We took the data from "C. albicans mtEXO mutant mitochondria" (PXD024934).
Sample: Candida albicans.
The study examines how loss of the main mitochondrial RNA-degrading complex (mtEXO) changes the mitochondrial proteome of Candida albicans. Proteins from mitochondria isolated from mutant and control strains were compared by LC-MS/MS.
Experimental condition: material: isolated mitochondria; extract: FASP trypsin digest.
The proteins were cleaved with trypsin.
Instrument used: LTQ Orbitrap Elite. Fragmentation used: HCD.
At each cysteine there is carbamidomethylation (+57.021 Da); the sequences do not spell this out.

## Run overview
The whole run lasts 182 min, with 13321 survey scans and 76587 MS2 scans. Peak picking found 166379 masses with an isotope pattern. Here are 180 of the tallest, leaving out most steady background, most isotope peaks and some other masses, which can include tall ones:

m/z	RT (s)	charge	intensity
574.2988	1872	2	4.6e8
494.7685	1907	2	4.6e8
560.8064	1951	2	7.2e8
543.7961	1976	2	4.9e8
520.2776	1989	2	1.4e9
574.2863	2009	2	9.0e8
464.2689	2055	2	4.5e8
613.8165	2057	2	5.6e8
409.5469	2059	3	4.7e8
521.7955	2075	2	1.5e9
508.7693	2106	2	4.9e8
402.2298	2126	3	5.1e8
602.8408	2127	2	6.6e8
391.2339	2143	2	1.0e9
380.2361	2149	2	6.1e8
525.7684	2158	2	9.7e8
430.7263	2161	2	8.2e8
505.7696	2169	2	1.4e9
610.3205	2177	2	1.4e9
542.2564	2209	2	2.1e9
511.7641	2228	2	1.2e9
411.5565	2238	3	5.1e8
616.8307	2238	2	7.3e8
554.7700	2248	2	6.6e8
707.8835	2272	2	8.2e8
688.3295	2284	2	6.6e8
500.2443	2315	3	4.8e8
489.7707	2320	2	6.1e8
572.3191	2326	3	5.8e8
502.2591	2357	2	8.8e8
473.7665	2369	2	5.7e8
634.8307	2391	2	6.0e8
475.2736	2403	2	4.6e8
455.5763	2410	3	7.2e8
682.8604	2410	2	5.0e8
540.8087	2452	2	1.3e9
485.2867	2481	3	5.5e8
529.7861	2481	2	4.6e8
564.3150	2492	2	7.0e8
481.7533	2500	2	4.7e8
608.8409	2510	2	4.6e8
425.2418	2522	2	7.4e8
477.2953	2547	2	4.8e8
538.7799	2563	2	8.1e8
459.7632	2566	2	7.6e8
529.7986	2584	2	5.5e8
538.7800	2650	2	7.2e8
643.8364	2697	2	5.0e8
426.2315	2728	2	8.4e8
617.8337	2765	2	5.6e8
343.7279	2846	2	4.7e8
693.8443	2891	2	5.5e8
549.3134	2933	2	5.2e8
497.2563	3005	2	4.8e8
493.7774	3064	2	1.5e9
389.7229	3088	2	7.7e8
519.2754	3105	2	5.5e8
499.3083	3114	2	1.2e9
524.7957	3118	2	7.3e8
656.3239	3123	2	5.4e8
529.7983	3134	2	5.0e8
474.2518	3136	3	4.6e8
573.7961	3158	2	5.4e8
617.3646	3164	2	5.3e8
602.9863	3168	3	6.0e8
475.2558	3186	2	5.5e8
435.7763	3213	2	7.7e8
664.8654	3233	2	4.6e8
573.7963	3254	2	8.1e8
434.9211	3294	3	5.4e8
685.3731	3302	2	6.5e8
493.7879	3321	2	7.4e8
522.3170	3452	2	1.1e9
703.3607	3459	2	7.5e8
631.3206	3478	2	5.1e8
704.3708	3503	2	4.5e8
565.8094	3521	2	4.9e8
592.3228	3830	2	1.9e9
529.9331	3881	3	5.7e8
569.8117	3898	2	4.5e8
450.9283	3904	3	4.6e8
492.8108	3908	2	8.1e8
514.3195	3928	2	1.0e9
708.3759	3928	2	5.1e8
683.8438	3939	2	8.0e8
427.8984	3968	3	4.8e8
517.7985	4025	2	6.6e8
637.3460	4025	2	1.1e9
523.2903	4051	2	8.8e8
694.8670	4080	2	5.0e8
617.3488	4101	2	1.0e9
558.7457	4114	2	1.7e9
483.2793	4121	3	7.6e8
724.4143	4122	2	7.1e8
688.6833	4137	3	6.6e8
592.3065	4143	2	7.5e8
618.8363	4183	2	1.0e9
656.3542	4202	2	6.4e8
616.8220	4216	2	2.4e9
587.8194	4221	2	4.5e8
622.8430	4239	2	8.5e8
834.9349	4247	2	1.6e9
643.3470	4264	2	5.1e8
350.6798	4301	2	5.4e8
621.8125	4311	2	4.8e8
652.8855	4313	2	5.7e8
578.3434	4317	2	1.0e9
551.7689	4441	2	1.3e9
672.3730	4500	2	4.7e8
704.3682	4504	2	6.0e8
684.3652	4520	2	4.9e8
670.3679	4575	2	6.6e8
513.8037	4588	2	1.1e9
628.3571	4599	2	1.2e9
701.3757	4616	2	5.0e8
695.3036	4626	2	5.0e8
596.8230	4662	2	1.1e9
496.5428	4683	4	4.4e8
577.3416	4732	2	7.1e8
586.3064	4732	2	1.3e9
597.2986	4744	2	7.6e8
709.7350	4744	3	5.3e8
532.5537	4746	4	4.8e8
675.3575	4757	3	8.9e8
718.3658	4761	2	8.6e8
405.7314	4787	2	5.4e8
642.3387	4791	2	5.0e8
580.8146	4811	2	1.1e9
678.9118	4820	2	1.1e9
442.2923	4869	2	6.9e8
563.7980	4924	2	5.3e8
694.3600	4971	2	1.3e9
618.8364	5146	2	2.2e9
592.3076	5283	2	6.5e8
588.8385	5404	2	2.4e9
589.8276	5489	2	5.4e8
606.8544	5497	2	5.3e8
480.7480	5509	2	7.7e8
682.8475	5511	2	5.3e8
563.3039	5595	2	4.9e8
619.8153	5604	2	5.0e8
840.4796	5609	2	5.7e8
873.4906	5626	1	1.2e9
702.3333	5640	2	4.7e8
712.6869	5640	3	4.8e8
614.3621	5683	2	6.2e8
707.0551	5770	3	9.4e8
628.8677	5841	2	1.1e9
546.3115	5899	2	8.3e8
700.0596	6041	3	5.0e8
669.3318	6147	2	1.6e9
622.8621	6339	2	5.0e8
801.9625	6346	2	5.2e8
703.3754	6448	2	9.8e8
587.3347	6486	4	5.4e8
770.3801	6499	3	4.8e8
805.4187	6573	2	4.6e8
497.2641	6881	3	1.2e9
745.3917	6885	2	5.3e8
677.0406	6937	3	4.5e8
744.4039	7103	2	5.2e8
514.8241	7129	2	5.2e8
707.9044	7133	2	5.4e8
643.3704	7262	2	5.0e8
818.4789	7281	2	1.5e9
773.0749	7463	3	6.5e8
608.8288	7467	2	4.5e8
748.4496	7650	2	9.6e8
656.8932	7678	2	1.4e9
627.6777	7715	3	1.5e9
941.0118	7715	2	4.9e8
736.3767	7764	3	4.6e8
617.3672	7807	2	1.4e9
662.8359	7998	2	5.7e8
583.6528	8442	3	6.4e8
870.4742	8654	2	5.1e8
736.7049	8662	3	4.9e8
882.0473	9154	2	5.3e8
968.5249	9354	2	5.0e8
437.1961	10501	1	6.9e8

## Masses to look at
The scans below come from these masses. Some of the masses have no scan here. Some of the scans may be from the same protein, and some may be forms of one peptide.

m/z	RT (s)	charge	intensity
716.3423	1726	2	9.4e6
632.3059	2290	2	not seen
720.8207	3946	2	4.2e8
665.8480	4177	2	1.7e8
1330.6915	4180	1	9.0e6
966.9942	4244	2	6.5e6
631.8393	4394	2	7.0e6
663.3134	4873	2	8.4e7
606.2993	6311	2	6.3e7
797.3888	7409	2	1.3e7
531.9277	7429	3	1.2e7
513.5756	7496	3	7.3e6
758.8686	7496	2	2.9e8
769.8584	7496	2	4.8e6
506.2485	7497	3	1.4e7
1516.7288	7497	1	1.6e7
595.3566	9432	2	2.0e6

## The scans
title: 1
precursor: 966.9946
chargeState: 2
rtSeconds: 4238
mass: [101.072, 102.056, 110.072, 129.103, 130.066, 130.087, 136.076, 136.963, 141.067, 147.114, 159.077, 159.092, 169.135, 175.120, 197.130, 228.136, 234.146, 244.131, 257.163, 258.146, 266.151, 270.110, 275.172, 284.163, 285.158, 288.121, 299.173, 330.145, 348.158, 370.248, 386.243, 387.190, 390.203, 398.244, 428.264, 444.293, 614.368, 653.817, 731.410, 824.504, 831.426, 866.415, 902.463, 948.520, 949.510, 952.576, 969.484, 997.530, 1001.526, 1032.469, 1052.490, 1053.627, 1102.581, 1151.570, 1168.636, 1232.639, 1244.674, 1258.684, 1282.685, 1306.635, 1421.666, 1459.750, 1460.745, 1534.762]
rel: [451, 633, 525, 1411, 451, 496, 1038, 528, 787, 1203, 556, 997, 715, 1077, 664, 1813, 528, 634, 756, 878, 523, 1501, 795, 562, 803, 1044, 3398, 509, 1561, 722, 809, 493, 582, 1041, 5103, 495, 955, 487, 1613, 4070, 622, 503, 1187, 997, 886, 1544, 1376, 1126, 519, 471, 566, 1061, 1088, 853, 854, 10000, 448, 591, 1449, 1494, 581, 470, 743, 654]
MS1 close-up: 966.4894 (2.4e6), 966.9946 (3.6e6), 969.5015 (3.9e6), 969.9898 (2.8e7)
Candidate: INAVIDPEKNFTAEDQK picked at isotope +1
Posterior probability: 99%
Not ruled out: none close
From: Uncharacterized protein (CAALFM_CR08520CA, A0A1D8PTR1)
Fragment matches: 147.11 (y1) | 275.17 (y2) | 390.20 (y3) | 1306.64 (y11) | 653.82 (y11^2) | 1421.67 (y12) | 1534.76 (y13) | 228.14 (b2) | 299.17 (b3) | 398.24 (b4) | 129.10 (y1-18) | 130.09 (y1-17) | 257.16 (y2-18) | 258.15 (y2-17) | 370.25 (a4) | 101.07 (immonium Q) | 102.06 (immonium E)

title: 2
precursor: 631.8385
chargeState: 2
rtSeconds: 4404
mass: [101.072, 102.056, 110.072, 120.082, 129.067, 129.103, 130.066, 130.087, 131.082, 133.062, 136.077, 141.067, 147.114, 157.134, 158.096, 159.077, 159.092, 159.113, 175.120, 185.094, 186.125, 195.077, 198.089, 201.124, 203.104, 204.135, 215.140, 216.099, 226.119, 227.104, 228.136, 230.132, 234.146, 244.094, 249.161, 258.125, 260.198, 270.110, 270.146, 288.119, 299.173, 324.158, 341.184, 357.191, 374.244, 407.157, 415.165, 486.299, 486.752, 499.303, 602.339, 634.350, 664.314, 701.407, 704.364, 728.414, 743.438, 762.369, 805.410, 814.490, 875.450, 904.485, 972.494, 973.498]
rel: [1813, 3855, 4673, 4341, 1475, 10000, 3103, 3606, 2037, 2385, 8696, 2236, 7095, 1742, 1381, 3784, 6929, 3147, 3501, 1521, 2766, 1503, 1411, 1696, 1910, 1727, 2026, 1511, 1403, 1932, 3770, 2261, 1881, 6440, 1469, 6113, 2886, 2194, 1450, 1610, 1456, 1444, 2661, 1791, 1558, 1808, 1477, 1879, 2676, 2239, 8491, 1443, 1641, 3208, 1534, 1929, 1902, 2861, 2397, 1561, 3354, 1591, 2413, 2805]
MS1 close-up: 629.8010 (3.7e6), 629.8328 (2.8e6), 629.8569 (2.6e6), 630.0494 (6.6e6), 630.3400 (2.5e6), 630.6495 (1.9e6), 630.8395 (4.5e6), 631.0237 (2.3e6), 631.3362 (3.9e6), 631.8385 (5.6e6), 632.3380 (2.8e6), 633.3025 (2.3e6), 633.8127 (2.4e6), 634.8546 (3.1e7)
Candidate: DQYIVASPELK
Posterior probability: 99%
Not ruled out: none close
From: Psp1p (PSP1, A0A1D8PF34)
Fragment matches: 147.11 (y1) | 260.20 (y2) | 486.30 (y4) | 743.44 (y7) | 244.09 (b2) | 407.16 (b3) | 129.10 (y1-18) | 130.09 (y1-17) | 216.10 (a2) | 101.07 (immonium Q) | 102.06 (immonium E) | 136.08 (immonium Y)

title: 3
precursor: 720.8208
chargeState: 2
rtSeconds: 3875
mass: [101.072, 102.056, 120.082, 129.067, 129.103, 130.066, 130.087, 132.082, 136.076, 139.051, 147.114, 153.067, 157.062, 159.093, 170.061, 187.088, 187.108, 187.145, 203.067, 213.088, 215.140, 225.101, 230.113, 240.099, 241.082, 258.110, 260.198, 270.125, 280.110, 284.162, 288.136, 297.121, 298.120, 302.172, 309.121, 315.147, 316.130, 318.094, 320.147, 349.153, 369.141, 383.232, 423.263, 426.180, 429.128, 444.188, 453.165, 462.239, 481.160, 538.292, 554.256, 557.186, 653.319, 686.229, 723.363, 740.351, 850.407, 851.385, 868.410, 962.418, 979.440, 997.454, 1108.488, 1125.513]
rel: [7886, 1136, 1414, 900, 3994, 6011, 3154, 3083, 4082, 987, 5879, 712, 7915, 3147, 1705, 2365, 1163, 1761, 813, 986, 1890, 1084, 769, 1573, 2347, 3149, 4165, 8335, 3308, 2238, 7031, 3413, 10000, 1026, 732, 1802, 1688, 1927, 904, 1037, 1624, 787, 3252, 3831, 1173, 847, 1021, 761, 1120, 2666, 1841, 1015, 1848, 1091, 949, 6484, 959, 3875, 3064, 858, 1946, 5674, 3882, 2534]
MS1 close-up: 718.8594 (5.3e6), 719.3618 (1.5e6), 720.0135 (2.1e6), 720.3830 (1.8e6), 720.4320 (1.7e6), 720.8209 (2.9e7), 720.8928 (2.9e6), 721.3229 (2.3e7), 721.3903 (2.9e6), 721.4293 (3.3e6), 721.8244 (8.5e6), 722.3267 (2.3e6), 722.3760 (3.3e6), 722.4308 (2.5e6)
Candidate: EWQEQSDDYLK
Posterior probability: 99%
Not ruled out: none close
From: Cytochrome c oxidase subunit Va (COX5, Q5APK5)
Fragment matches: 147.11 (y1) | 260.20 (y2) | 423.26 (y3) | 538.29 (y4) | 653.32 (y5) | 740.35 (y6) | 868.41 (y7) | 997.45 (y8) | 1125.51 (y9) | 316.13 (b2) | 444.19 (b3) | 129.10 (y1-18) | 130.09 (y1-17) | 850.41 (y7-18) | 851.39 (y7-17) | 979.44 (y8-18) | 1108.49 (y9-17) | 554.26 (y9-18^2) | 298.12 (b2-18) | 426.18 (b3-18) | 102.06 (a1) | 288.14 (a2) | 203.07 (internal-SD) | 230.11 (internal-QE-28) | 240.10 (internal-QE-18) | 258.11 (internal-QE) | 315.15 (internal-WQ) | 318.09 (internal-SDD) | 481.16 (internal-SDDY) | 101.07 (immonium Q) | 136.08 (immonium Y) | 159.09 (immonium W)

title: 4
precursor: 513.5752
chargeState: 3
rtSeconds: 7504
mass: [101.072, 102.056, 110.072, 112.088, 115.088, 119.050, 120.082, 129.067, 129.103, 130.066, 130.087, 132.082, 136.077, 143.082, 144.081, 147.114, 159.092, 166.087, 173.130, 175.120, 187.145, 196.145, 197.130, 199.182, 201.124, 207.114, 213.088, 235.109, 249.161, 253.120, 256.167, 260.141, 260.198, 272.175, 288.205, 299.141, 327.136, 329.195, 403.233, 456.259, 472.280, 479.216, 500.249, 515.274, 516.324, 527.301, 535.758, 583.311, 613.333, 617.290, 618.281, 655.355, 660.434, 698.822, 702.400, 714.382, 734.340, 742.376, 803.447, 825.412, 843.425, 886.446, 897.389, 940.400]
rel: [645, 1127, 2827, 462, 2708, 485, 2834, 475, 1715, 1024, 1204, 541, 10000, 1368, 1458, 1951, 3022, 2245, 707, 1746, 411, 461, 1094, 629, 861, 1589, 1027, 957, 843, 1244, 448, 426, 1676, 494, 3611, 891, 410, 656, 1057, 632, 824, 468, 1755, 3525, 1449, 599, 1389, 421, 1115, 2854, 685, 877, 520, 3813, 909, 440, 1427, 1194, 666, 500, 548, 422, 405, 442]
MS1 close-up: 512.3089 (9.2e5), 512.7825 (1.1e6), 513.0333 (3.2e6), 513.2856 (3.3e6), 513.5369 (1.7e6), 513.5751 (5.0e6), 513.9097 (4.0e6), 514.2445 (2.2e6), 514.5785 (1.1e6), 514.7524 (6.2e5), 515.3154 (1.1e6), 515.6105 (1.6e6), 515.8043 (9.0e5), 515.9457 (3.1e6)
Candidate: AAYYISFGEWGPR plus a sodium ion in place of a proton (+21.982 Da), site not determined
Posterior probability: 90%
Not ruled out: none close
From: Cytochrome c oxidase subunit Va (COX5, Q5APK5)
Fragment matches: 175.12 (y1) | 272.18 (y2) | 329.20 (y3) | 515.27 (y4) | 479.22 (y8^2) | 535.76 (y9^2) | 617.29 (y10^2) | 698.82 (y11^2) | 734.34 (y12^2) | 143.08 (b2) | 940.40 (y8-17) | 115.09 (a2) | 173.13 (internal-IS-28) | 201.12 (internal-IS) | 207.11 (internal-AY-28) | 235.11 (internal-AY) | 299.14 (internal-YY-28) | 327.14 (internal-YY) | 112.09 (immonium R-17) | 120.08 (immonium F) | 136.08 (immonium Y) | 159.09 (immonium W)

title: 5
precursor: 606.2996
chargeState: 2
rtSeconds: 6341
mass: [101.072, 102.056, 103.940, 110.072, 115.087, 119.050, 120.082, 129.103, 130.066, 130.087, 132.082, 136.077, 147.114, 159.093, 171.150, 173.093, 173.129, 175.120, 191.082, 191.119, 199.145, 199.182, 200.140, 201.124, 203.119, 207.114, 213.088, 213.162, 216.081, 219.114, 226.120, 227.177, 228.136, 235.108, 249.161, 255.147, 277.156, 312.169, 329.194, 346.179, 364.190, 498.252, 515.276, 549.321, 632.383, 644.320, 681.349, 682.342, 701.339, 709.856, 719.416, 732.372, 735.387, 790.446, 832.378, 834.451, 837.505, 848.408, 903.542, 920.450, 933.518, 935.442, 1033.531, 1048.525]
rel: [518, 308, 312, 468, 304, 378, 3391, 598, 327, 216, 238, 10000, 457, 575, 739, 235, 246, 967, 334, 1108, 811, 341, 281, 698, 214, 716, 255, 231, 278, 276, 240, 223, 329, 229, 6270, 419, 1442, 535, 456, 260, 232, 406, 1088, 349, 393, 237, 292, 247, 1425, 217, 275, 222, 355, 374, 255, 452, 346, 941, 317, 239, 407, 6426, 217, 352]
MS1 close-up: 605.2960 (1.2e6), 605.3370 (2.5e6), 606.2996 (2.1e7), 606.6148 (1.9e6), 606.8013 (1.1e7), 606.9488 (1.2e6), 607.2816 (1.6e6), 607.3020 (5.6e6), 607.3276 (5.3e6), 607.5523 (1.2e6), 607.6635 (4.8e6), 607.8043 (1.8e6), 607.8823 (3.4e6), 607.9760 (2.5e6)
Compared with scan 4, the neutral mass is about 327.12 Da lighter. Shared peaks include that scan's y1, y3 and y4.
Candidate: YISFGEWGPR
Posterior probability: 99%
Not ruled out: none close
From: Cytochrome c oxidase subunit Va (COX5, Q5APK5)
Fragment matches: 175.12 (y1) | 329.19 (y3) | 515.28 (y4) | 644.32 (y5) | 701.34 (y6) | 848.41 (y7) | 935.44 (y8) | 1048.53 (y9) | 277.16 (b2) | 364.19 (b3) | 255.15 (y2-17) | 312.17 (y3-17) | 498.25 (y4-17) | 346.18 (b3-18) | 249.16 (a2) | 173.13 (internal-IS-28) | 201.12 (internal-IS) | 207.11 (internal-SF-28) | 235.11 (internal-SF) | 102.06 (immonium E) | 120.08 (immonium F) | 136.08 (immonium Y) | 159.09 (immonium W)

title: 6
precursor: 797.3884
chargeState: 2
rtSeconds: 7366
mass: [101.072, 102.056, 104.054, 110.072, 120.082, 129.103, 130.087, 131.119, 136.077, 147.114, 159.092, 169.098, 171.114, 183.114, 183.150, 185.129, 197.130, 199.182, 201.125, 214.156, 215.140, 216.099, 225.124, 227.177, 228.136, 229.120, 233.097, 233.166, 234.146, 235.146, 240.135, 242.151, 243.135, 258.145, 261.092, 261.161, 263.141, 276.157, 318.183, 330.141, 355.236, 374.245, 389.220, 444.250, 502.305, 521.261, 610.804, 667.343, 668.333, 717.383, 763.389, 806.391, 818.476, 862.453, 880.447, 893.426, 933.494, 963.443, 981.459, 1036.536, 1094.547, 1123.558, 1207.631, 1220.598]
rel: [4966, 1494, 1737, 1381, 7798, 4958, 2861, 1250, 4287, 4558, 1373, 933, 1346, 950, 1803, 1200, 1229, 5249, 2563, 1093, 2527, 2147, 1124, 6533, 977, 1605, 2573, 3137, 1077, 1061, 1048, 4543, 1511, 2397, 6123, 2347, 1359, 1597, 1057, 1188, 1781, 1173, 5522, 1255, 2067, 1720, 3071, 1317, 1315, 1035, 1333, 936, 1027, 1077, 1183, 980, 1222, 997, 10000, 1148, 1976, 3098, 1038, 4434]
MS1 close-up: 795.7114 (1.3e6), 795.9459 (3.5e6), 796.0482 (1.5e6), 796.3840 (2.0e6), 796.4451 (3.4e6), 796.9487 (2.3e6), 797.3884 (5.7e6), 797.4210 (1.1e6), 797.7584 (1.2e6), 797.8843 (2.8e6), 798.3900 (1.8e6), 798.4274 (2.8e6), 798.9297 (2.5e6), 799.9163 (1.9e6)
Candidate: MELPWQELTPAEK with a sodium ion in place of a proton (+21.982 Da); the site is not settled
Posterior probability: 90%
Not ruled out: none close
From: Cytochrome c oxidase subunit Va (COX5, Q5APK5)
Fragment matches: 147.11 (y1) | 276.16 (y2) | 444.25 (y4) | 1220.60 (y10) | 610.80 (y10^2) | 667.34 (y11^2) | 261.09 (b2) | 129.10 (y1-18) | 130.09 (y1-17) | 258.15 (y2-18) | 233.10 (a2) | 101.07 (immonium Q) | 102.06 (immonium E) | 104.05 (immonium M) | 159.09 (immonium W)

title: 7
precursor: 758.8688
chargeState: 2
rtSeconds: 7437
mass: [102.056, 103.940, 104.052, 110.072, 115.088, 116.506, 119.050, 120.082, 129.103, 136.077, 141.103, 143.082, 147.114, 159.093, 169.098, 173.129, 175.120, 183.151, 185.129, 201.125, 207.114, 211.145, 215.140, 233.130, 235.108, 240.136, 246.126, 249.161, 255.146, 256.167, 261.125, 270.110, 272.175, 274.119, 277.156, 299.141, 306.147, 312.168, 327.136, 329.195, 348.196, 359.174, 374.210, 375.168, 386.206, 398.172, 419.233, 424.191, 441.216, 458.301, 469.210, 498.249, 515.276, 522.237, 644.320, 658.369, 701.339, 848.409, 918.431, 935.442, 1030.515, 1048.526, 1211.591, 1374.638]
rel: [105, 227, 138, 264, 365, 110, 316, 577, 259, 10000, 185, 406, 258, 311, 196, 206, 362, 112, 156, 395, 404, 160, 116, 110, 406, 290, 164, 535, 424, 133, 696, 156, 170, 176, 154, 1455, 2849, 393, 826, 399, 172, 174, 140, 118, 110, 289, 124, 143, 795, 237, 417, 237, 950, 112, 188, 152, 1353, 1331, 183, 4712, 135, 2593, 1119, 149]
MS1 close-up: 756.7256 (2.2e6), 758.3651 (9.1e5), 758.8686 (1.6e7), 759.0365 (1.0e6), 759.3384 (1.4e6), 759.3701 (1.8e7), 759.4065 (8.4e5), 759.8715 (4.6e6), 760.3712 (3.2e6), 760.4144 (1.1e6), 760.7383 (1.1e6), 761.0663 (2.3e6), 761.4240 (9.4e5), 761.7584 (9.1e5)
Against scan 4, this peptide measures about 21.98 Da lighter. Shared peaks include that scan's b2, y1, y2, y3 and y4.
Candidate: AAYYISFGEWGPR
Posterior probability: 99%
Not ruled out: none close
From: Cytochrome c oxidase subunit Va (COX5, Q5APK5)
Fragment matches: 175.12 (y1) | 272.18 (y2) | 329.20 (y3) | 515.28 (y4) | 644.32 (y5) | 701.34 (y6) | 848.41 (y7) | 935.44 (y8) | 1048.53 (y9) | 1211.59 (y10) | 143.08 (b2) | 306.15 (b3) | 469.21 (b4) | 255.15 (y2-17) | 312.17 (y3-17) | 498.25 (y4-17) | 1030.52 (y9-18) | 115.09 (a2) | 441.22 (a4) | 173.13 (internal-IS-28) | 201.13 (internal-IS) | 207.11 (internal-AY-28) | 235.11 (internal-AY) | 249.16 (internal-YI-28) | 277.16 (internal-YI) | 299.14 (internal-YY-28) | 327.14 (internal-YY) | 348.20 (internal-ISF) | 398.17 (internal-AYY) | 102.06 (immonium E) | 120.08 (immonium F) | 136.08 (immonium Y) | 159.09 (immonium W)

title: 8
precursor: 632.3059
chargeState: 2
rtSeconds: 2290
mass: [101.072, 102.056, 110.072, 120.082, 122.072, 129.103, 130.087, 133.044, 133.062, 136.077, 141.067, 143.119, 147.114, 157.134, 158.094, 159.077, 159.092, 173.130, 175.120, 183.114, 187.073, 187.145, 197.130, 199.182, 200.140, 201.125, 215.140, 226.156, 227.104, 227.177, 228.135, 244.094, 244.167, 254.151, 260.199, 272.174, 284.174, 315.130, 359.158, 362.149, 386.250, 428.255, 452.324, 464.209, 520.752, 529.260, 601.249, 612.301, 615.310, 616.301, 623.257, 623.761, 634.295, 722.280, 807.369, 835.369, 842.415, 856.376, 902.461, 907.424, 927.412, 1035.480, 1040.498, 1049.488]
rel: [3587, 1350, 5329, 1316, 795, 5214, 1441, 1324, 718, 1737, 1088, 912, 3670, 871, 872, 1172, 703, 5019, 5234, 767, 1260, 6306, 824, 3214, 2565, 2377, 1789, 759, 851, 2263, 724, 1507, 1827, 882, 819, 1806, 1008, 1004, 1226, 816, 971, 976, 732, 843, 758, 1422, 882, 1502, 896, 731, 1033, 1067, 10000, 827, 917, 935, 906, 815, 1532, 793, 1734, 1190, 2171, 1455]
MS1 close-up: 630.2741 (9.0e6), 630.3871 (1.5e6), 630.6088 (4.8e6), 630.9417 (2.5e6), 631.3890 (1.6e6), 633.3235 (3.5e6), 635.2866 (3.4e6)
Candidate: TIADSDGTNELK
Posterior probability: 30%
Not ruled out: none close
From: GTP cyclohydrolase II (RIB1, Q5A1Y2), if the peptide is right
Fragment matches: 147.11 (y1) | 260.20 (y2) | 1049.49 (y10) | 215.14 (b2) | 129.10 (y1-18) | 130.09 (y1-17) | 197.13 (b2-18) | 187.15 (a2) | 102.06 (immonium E)

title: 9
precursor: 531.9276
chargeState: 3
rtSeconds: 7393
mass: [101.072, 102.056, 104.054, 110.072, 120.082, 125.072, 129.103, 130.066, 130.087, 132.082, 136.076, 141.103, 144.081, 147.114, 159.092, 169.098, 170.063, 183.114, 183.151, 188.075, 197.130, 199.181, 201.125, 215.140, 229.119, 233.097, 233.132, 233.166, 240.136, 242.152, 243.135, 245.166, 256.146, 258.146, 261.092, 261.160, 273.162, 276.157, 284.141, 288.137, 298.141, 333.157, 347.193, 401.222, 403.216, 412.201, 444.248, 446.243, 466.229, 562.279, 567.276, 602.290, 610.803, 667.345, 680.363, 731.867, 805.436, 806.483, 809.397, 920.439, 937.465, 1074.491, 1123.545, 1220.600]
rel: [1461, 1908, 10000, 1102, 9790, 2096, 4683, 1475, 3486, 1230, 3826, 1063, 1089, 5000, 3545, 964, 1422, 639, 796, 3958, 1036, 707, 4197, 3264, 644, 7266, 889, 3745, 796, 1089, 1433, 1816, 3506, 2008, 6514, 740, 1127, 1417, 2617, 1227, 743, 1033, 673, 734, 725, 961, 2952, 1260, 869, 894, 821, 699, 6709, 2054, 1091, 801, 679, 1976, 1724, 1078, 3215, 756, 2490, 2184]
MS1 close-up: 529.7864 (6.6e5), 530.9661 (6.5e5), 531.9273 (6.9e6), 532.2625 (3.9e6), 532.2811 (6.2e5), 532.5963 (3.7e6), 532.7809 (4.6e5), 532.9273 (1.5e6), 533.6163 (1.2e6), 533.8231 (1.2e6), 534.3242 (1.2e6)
Same neutral mass as scan 6, at another charge and at about the same time. A modification may sit on another residue here, which would move the fragments between the two sites. Shared peaks include that scan's b2, y1, y10, y10^2 and y11^2.
Candidate: MELPWQELTPAEK with a sodium ion in place of a proton (+21.982 Da); the site is not settled
Posterior probability: 90%
Not ruled out: none close
From: Cytochrome c oxidase subunit Va (COX5, Q5APK5)
Fragment matches: 147.11 (y1) | 298.14 (y2) | 466.23 (y4) | 567.28 (y5) | 284.14 (y5^2) | 680.36 (y6) | 937.47 (y8) | 1123.55 (y9) | 562.28 (y9^2) | 1220.60 (y10) | 610.80 (y10^2) | 667.35 (y11^2) | 731.87 (y12^2) | 261.09 (b2) | 129.10 (y1-18) | 130.09 (y1-17) | 920.44 (y8-17) | 602.29 (y10-17^2) | 233.10 (a2) | 141.10 (internal-PA-28) | 169.10 (internal-PA) | 197.13 (internal-LT-18) | 215.14 (internal-LT) | 243.14 (internal-EL) | 412.20 (internal-PWQ) | 101.07 (immonium Q) | 102.06 (immonium E) | 104.05 (immonium M) | 159.09 (immonium W)

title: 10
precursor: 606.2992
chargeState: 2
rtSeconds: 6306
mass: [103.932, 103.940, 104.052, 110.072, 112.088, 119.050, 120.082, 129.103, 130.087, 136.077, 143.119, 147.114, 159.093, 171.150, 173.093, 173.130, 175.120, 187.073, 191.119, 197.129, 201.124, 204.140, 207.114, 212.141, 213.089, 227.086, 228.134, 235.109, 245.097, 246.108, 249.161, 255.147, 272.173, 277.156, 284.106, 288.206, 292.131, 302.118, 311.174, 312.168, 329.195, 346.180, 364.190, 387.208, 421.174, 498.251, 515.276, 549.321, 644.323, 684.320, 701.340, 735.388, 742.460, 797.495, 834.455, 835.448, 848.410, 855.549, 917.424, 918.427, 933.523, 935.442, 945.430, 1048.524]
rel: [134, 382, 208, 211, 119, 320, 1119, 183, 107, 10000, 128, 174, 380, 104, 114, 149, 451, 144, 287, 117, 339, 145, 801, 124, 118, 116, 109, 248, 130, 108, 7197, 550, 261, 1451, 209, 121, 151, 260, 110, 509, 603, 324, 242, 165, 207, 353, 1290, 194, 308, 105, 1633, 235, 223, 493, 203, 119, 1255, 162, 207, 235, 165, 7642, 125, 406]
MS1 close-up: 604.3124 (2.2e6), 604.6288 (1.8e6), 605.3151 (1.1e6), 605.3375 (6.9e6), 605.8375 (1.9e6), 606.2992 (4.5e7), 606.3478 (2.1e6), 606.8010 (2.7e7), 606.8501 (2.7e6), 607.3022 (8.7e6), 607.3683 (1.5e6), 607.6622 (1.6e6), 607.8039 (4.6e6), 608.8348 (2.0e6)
The same precursor as scan 5. Recurring here: that scan's y1, y3, y4, y5, y6, y7, y8 and y9.
Candidate: YISFGEWGPR
Posterior probability: 99%
Not ruled out: none close
From: Cytochrome c oxidase subunit Va (COX5, Q5APK5)
Fragment matches: 175.12 (y1) | 272.17 (y2) | 329.20 (y3) | 515.28 (y4) | 644.32 (y5) | 701.34 (y6) | 848.41 (y7) | 935.44 (y8) | 1048.52 (y9) | 277.16 (b2) | 364.19 (b3) | 255.15 (y2-17) | 312.17 (y3-17) | 498.25 (y4-17) | 684.32 (y6-17) | 917.42 (y8-18) | 346.18 (b3-18) | 249.16 (a2) | 173.13 (internal-IS-28) | 187.07 (internal-GE) | 201.12 (internal-IS) | 207.11 (internal-SF-28) | 235.11 (internal-SF) | 292.13 (internal-SFG) | 421.17 (internal-SFGE) | 112.09 (immonium R-17) | 120.08 (immonium F) | 136.08 (immonium Y) | 159.09 (immonium W) | 918.43 (y8-18 isotope)

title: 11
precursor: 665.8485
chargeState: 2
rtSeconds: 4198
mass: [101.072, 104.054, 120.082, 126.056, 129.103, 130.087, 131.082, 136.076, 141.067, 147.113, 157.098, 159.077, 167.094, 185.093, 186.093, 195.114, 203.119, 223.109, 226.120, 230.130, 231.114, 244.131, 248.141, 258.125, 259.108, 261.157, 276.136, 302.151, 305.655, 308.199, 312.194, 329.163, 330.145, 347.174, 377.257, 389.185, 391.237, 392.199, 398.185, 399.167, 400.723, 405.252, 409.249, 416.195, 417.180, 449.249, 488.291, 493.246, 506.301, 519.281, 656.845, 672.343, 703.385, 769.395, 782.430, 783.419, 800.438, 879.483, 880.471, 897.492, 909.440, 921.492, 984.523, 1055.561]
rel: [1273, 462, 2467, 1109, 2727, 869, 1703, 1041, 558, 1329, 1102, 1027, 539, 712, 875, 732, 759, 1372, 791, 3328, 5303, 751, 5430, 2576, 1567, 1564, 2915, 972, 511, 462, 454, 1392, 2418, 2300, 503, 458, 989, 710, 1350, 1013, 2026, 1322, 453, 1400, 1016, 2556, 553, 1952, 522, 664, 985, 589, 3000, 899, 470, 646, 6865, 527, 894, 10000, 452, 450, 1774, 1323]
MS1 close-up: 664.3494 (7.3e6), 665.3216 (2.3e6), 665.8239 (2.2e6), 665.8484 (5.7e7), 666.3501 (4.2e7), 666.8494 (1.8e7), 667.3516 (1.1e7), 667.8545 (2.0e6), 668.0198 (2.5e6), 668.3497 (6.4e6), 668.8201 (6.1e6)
Candidate: QFASPPPITMNK
Posterior probability: 99%
Not ruled out: none close
From: Cytochrome c oxidase subunit Va (COX5, Q5APK5)
Fragment matches: 147.11 (y1) | 261.16 (y2) | 392.20 (y3) | 493.25 (y4) | 703.39 (y6) | 800.44 (y7) | 400.72 (y7^2) | 897.49 (y8) | 449.25 (y8^2) | 984.52 (y9) | 1055.56 (y10) | 276.14 (b2) | 347.17 (b3) | 129.10 (y1-18) | 130.09 (y1-17) | 244.13 (y2-17) | 782.43 (y7-18) | 879.48 (y8-18) | 880.47 (y8-17) | 519.28 (y10-18^2) | 258.13 (b2-18) | 259.11 (b2-17) | 329.16 (b3-18) | 330.15 (b3-17) | 416.20 (b4-18) | 417.18 (b4-17) | 921.49 (b9-18) | 101.07 (a1) | 248.14 (a2) | 656.85 (p-18^2) | 131.08 (internal-AS-28) | 141.07 (internal-AS-18) | 157.10 (internal-SP-28) | 159.08 (internal-AS) | 185.09 (internal-SP) | 195.11 (internal-PP) | 308.20 (internal-PPI) | 312.19 (internal-PIT) | 405.25 (internal-PPPI) | 409.25 (internal-PPIT) | 506.30 (internal-PPPIT) | 104.05 (immonium M) | 120.08 (immonium F)

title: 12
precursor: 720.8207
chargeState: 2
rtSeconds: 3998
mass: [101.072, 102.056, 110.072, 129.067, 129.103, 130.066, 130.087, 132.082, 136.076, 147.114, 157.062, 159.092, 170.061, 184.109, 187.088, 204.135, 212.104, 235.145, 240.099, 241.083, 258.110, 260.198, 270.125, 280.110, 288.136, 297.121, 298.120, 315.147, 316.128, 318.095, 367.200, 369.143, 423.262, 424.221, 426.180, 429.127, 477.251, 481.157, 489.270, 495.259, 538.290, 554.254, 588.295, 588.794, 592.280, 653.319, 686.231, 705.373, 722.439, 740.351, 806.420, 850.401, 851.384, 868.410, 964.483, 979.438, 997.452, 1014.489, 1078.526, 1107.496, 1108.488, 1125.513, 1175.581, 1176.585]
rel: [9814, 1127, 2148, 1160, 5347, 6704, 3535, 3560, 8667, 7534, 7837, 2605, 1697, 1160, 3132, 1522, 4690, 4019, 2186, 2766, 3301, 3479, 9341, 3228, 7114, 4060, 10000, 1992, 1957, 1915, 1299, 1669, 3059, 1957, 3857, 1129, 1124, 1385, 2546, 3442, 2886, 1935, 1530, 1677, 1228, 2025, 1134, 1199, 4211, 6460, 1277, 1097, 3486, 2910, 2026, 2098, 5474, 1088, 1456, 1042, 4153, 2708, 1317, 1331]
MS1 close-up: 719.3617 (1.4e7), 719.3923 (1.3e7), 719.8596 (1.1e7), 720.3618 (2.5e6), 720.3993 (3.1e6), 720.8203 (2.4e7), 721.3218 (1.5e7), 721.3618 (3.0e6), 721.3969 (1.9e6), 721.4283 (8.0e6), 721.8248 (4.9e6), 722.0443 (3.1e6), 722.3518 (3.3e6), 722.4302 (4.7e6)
The same precursor as scan 3, but 2 min later. Shared peaks include that scan's y2, y3, y4, y5, y6, y7, y8 and y9.
Candidate: EWQEQSDDYLK
Posterior probability: 99%
Not ruled out: none close
From: Cytochrome c oxidase subunit Va (COX5, Q5APK5)
Fragment matches: 147.11 (y1) | 260.20 (y2) | 423.26 (y3) | 538.29 (y4) | 653.32 (y5) | 740.35 (y6) | 868.41 (y7) | 997.45 (y8) | 1125.51 (y9) | 316.13 (b2) | 129.10 (y1-18) | 130.09 (y1-17) | 850.40 (y7-18) | 851.38 (y7-17) | 979.44 (y8-18) | 1107.50 (y9-18) | 1108.49 (y9-17) | 554.25 (y9-18^2) | 298.12 (b2-18) | 426.18 (b3-18) | 102.06 (a1) | 288.14 (a2) | 240.10 (internal-QE-18) | 258.11 (internal-QE) | 315.15 (internal-WQ) | 318.10 (internal-SDD) | 481.16 (internal-SDDY) | 101.07 (immonium Q) | 136.08 (immonium Y) | 159.09 (immonium W)
Probably co-isolated: YVPNSATIDQAMK (2+, m/z 719.36): 477.25 (y4) | 592.28 (y5) | 964.48 (y9) | 1078.53 (y10) | 1175.58 (y11)

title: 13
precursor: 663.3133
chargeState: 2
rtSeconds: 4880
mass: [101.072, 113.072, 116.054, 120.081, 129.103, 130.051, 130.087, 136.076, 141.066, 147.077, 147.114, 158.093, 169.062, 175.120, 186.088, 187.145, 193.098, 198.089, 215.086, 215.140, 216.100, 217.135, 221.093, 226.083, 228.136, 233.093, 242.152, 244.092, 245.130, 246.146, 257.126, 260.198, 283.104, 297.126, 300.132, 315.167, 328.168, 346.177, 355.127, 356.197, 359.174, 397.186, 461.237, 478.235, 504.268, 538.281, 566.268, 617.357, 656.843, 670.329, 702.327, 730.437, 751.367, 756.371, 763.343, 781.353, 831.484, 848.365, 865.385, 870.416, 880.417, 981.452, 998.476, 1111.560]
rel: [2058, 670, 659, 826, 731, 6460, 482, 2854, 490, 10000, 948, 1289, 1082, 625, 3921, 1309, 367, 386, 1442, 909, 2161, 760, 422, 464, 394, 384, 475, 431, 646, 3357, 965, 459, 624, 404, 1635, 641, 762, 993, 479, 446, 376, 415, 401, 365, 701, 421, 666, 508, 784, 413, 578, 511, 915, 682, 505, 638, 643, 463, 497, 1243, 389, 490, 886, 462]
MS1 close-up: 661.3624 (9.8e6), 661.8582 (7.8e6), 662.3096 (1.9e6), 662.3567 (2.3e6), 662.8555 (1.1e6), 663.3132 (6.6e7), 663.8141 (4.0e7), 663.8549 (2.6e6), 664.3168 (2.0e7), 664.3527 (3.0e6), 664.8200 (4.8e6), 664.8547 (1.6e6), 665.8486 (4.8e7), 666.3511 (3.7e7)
Candidate: NANPFTGYSQVQ
Posterior probability: 99%
Not ruled out: none close
From: Cytochrome c oxidase subunit Va (COX5, Q5APK5)
Fragment matches: 147.08 (y1) | 246.15 (y2) | 461.24 (y4) | 186.09 (b2) | 300.13 (b3) | 397.19 (b4) | 702.33 (b7) | 865.39 (b8) | 130.05 (y1-17) | 228.14 (y2-18) | 356.20 (y3-18) | 169.06 (b2-17) | 283.10 (b3-17) | 848.37 (b8-17) | 158.09 (a2) | 193.10 (internal-GY-28) | 198.09 (internal-SQ-18) | 216.10 (internal-SQ) | 217.14 (internal-PF-28) | 221.09 (internal-GY) | 245.13 (internal-PF) | 315.17 (internal-SQV) | 328.17 (internal-PFT-18) | 346.18 (internal-PFT) | 359.17 (internal-NPF) | 478.24 (internal-YSQV) | 566.27 (internal-PFTGY) | 101.07 (immonium Q) | 120.08 (immonium F) | 136.08 (immonium Y)

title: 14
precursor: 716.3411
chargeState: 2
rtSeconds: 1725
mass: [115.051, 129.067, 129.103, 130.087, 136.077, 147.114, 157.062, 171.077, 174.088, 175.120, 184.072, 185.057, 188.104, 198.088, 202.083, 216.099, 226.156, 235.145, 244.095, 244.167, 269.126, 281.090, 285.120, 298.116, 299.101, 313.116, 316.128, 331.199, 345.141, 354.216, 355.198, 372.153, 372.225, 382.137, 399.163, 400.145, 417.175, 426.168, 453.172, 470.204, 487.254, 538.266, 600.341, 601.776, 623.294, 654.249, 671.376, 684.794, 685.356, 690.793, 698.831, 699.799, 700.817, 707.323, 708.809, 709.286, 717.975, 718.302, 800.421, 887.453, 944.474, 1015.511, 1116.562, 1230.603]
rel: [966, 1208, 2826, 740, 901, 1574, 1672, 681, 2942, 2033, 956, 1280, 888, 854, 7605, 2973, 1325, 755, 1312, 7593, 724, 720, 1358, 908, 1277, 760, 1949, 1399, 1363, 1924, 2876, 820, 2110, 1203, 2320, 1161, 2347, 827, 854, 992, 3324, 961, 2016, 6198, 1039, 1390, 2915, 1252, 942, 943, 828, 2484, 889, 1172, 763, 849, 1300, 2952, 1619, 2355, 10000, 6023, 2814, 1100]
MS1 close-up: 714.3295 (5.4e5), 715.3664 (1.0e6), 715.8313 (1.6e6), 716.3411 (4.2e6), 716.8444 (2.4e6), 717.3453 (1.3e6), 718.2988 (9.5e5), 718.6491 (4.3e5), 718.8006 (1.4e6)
Candidate: NSNTAGSEAIDQPK
Posterior probability: 99%
Not ruled out: none close
From: Uncharacterized protein (CAALFM_CR08520CA, A0A1D8PTR1)
Fragment matches: 147.11 (y1) | 244.17 (y2) | 372.23 (y3) | 487.25 (y4) | 600.34 (y5) | 671.38 (y6) | 800.42 (y7) | 887.45 (y8) | 944.47 (y9) | 1015.51 (y10) | 1116.56 (y11) | 1230.60 (y12) | 202.08 (b2) | 316.13 (b3) | 417.18 (b4) | 129.10 (y1-18) | 130.09 (y1-17) | 226.16 (y2-18) | 354.22 (y3-18) | 355.20 (y3-17) | 184.07 (b2-18) | 185.06 (b2-17) | 298.12 (b3-18) | 299.10 (b3-17) | 399.16 (b4-18) | 400.15 (b4-17) | 470.20 (b5-18) | 174.09 (a2) | 129.07 (internal-AG) | 188.10 (internal-NT-28) | 198.09 (internal-NT-18) | 216.10 (internal-NT) | 244.10 (internal-DQ) | 345.14 (internal-AGSE)

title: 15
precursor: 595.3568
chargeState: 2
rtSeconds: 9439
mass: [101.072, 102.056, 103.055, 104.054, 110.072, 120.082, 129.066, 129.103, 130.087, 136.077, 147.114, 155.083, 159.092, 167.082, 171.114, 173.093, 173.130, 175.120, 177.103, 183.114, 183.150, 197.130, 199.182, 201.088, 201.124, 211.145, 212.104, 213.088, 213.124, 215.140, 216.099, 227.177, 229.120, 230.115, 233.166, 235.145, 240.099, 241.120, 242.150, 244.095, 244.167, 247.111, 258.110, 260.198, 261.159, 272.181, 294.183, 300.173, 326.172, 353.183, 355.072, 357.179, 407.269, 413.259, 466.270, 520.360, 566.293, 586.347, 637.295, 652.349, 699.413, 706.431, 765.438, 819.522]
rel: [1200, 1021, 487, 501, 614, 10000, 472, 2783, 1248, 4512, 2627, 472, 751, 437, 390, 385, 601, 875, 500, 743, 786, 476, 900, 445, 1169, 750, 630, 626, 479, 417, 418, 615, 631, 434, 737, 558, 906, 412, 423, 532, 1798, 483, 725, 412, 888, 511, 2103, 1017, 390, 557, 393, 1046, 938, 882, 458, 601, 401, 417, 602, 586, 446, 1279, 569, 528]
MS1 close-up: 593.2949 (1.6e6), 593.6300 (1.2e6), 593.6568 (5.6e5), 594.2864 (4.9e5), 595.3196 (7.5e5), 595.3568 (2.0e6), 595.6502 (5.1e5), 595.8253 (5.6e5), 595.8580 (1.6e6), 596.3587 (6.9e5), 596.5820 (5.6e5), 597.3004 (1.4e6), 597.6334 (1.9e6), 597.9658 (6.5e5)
Candidate: QEIIWLLFK
Posterior probability: 99%
Not ruled out: none close
From: Uncharacterized protein CaJ7.0371 (CaJ7.0371, G1UA08)
Fragment matches: 147.11 (y1) | 294.18 (y2) | 407.27 (y3) | 706.43 (y5) | 819.52 (y6) | 258.11 (b2) | 129.10 (y1-18) | 130.09 (y1-17) | 240.10 (b2-18) | 353.18 (b3-18) | 466.27 (b4-18) | 652.35 (b5-18) | 765.44 (b6-18) | 101.07 (a1) | 230.12 (a2) | 586.35 (p-18^2) | 199.18 (internal-II-28) | 227.18 (internal-II) | 233.17 (internal-LF-28) | 261.16 (internal-LF) | 300.17 (internal-IW) | 413.26 (internal-IIW) | 102.06 (immonium E) | 120.08 (immonium F) | 159.09 (immonium W)

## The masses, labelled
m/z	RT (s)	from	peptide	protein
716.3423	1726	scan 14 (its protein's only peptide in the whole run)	NSNTAGSEAIDQPK	Uncharacterized protein (A0A1D8PTR1) (rests on one peptide)
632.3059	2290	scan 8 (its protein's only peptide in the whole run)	TIADSDGTNELK (only a guess)	RIB1, if the peptide is right (rests on one peptide)
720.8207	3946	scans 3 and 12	EWQEQSDDYLK	COX5
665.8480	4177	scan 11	QFASPPPITMNK	COX5
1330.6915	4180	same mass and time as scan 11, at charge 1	QFASPPPITMNK	COX5
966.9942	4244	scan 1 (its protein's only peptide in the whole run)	INAVIDPEKNFTAEDQK picked at isotope +1	Uncharacterized protein (A0A1D8PTR1) (rests on one peptide)
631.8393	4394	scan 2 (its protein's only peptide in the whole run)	DQYIVASPELK	PSP1 (rests on one peptide)
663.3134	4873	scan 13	NANPFTGYSQVQ	COX5
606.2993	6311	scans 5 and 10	YISFGEWGPR	COX5
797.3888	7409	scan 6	MELPWQELTPAEK + a sodium ion in place of a proton (+21.982 Da) (site open)	COX5
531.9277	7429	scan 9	MELPWQELTPAEK with a sodium ion in place of a proton (+21.982 Da) (unlocalised)	COX5
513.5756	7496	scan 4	AAYYISFGEWGPR and a sodium ion in place of a proton (+21.982 Da), position not fixed by the fragments	COX5
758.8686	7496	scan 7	AAYYISFGEWGPR	COX5
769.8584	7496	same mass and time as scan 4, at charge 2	AAYYISFGEWGPR plus a sodium ion in place of a proton (+21.982 Da), site not determined	COX5
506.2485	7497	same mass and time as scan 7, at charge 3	AAYYISFGEWGPR	COX5
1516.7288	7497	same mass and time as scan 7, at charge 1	AAYYISFGEWGPR	COX5
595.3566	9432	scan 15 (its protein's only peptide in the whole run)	QEIIWLLFK	Uncharacterized protein CaJ7.0371 (G1UA08) (rests on one peptide)

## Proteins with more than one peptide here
- Scans 1 and 14: 2 peptides of Uncharacterized protein (CAALFM_CR08520CA, A0A1D8PTR1). These scans cover residues 50-63 and 72-88 of its 110 residues.
- Scans 3, 4, 5, 6, 7, 9, 10, 11, 12 and 13: 6 peptides of Cytochrome c oxidase subunit Va (COX5, Q5APK5). These scans cover residues 71-83, 85-97, 129-151 and 154-165 of its 165 residues.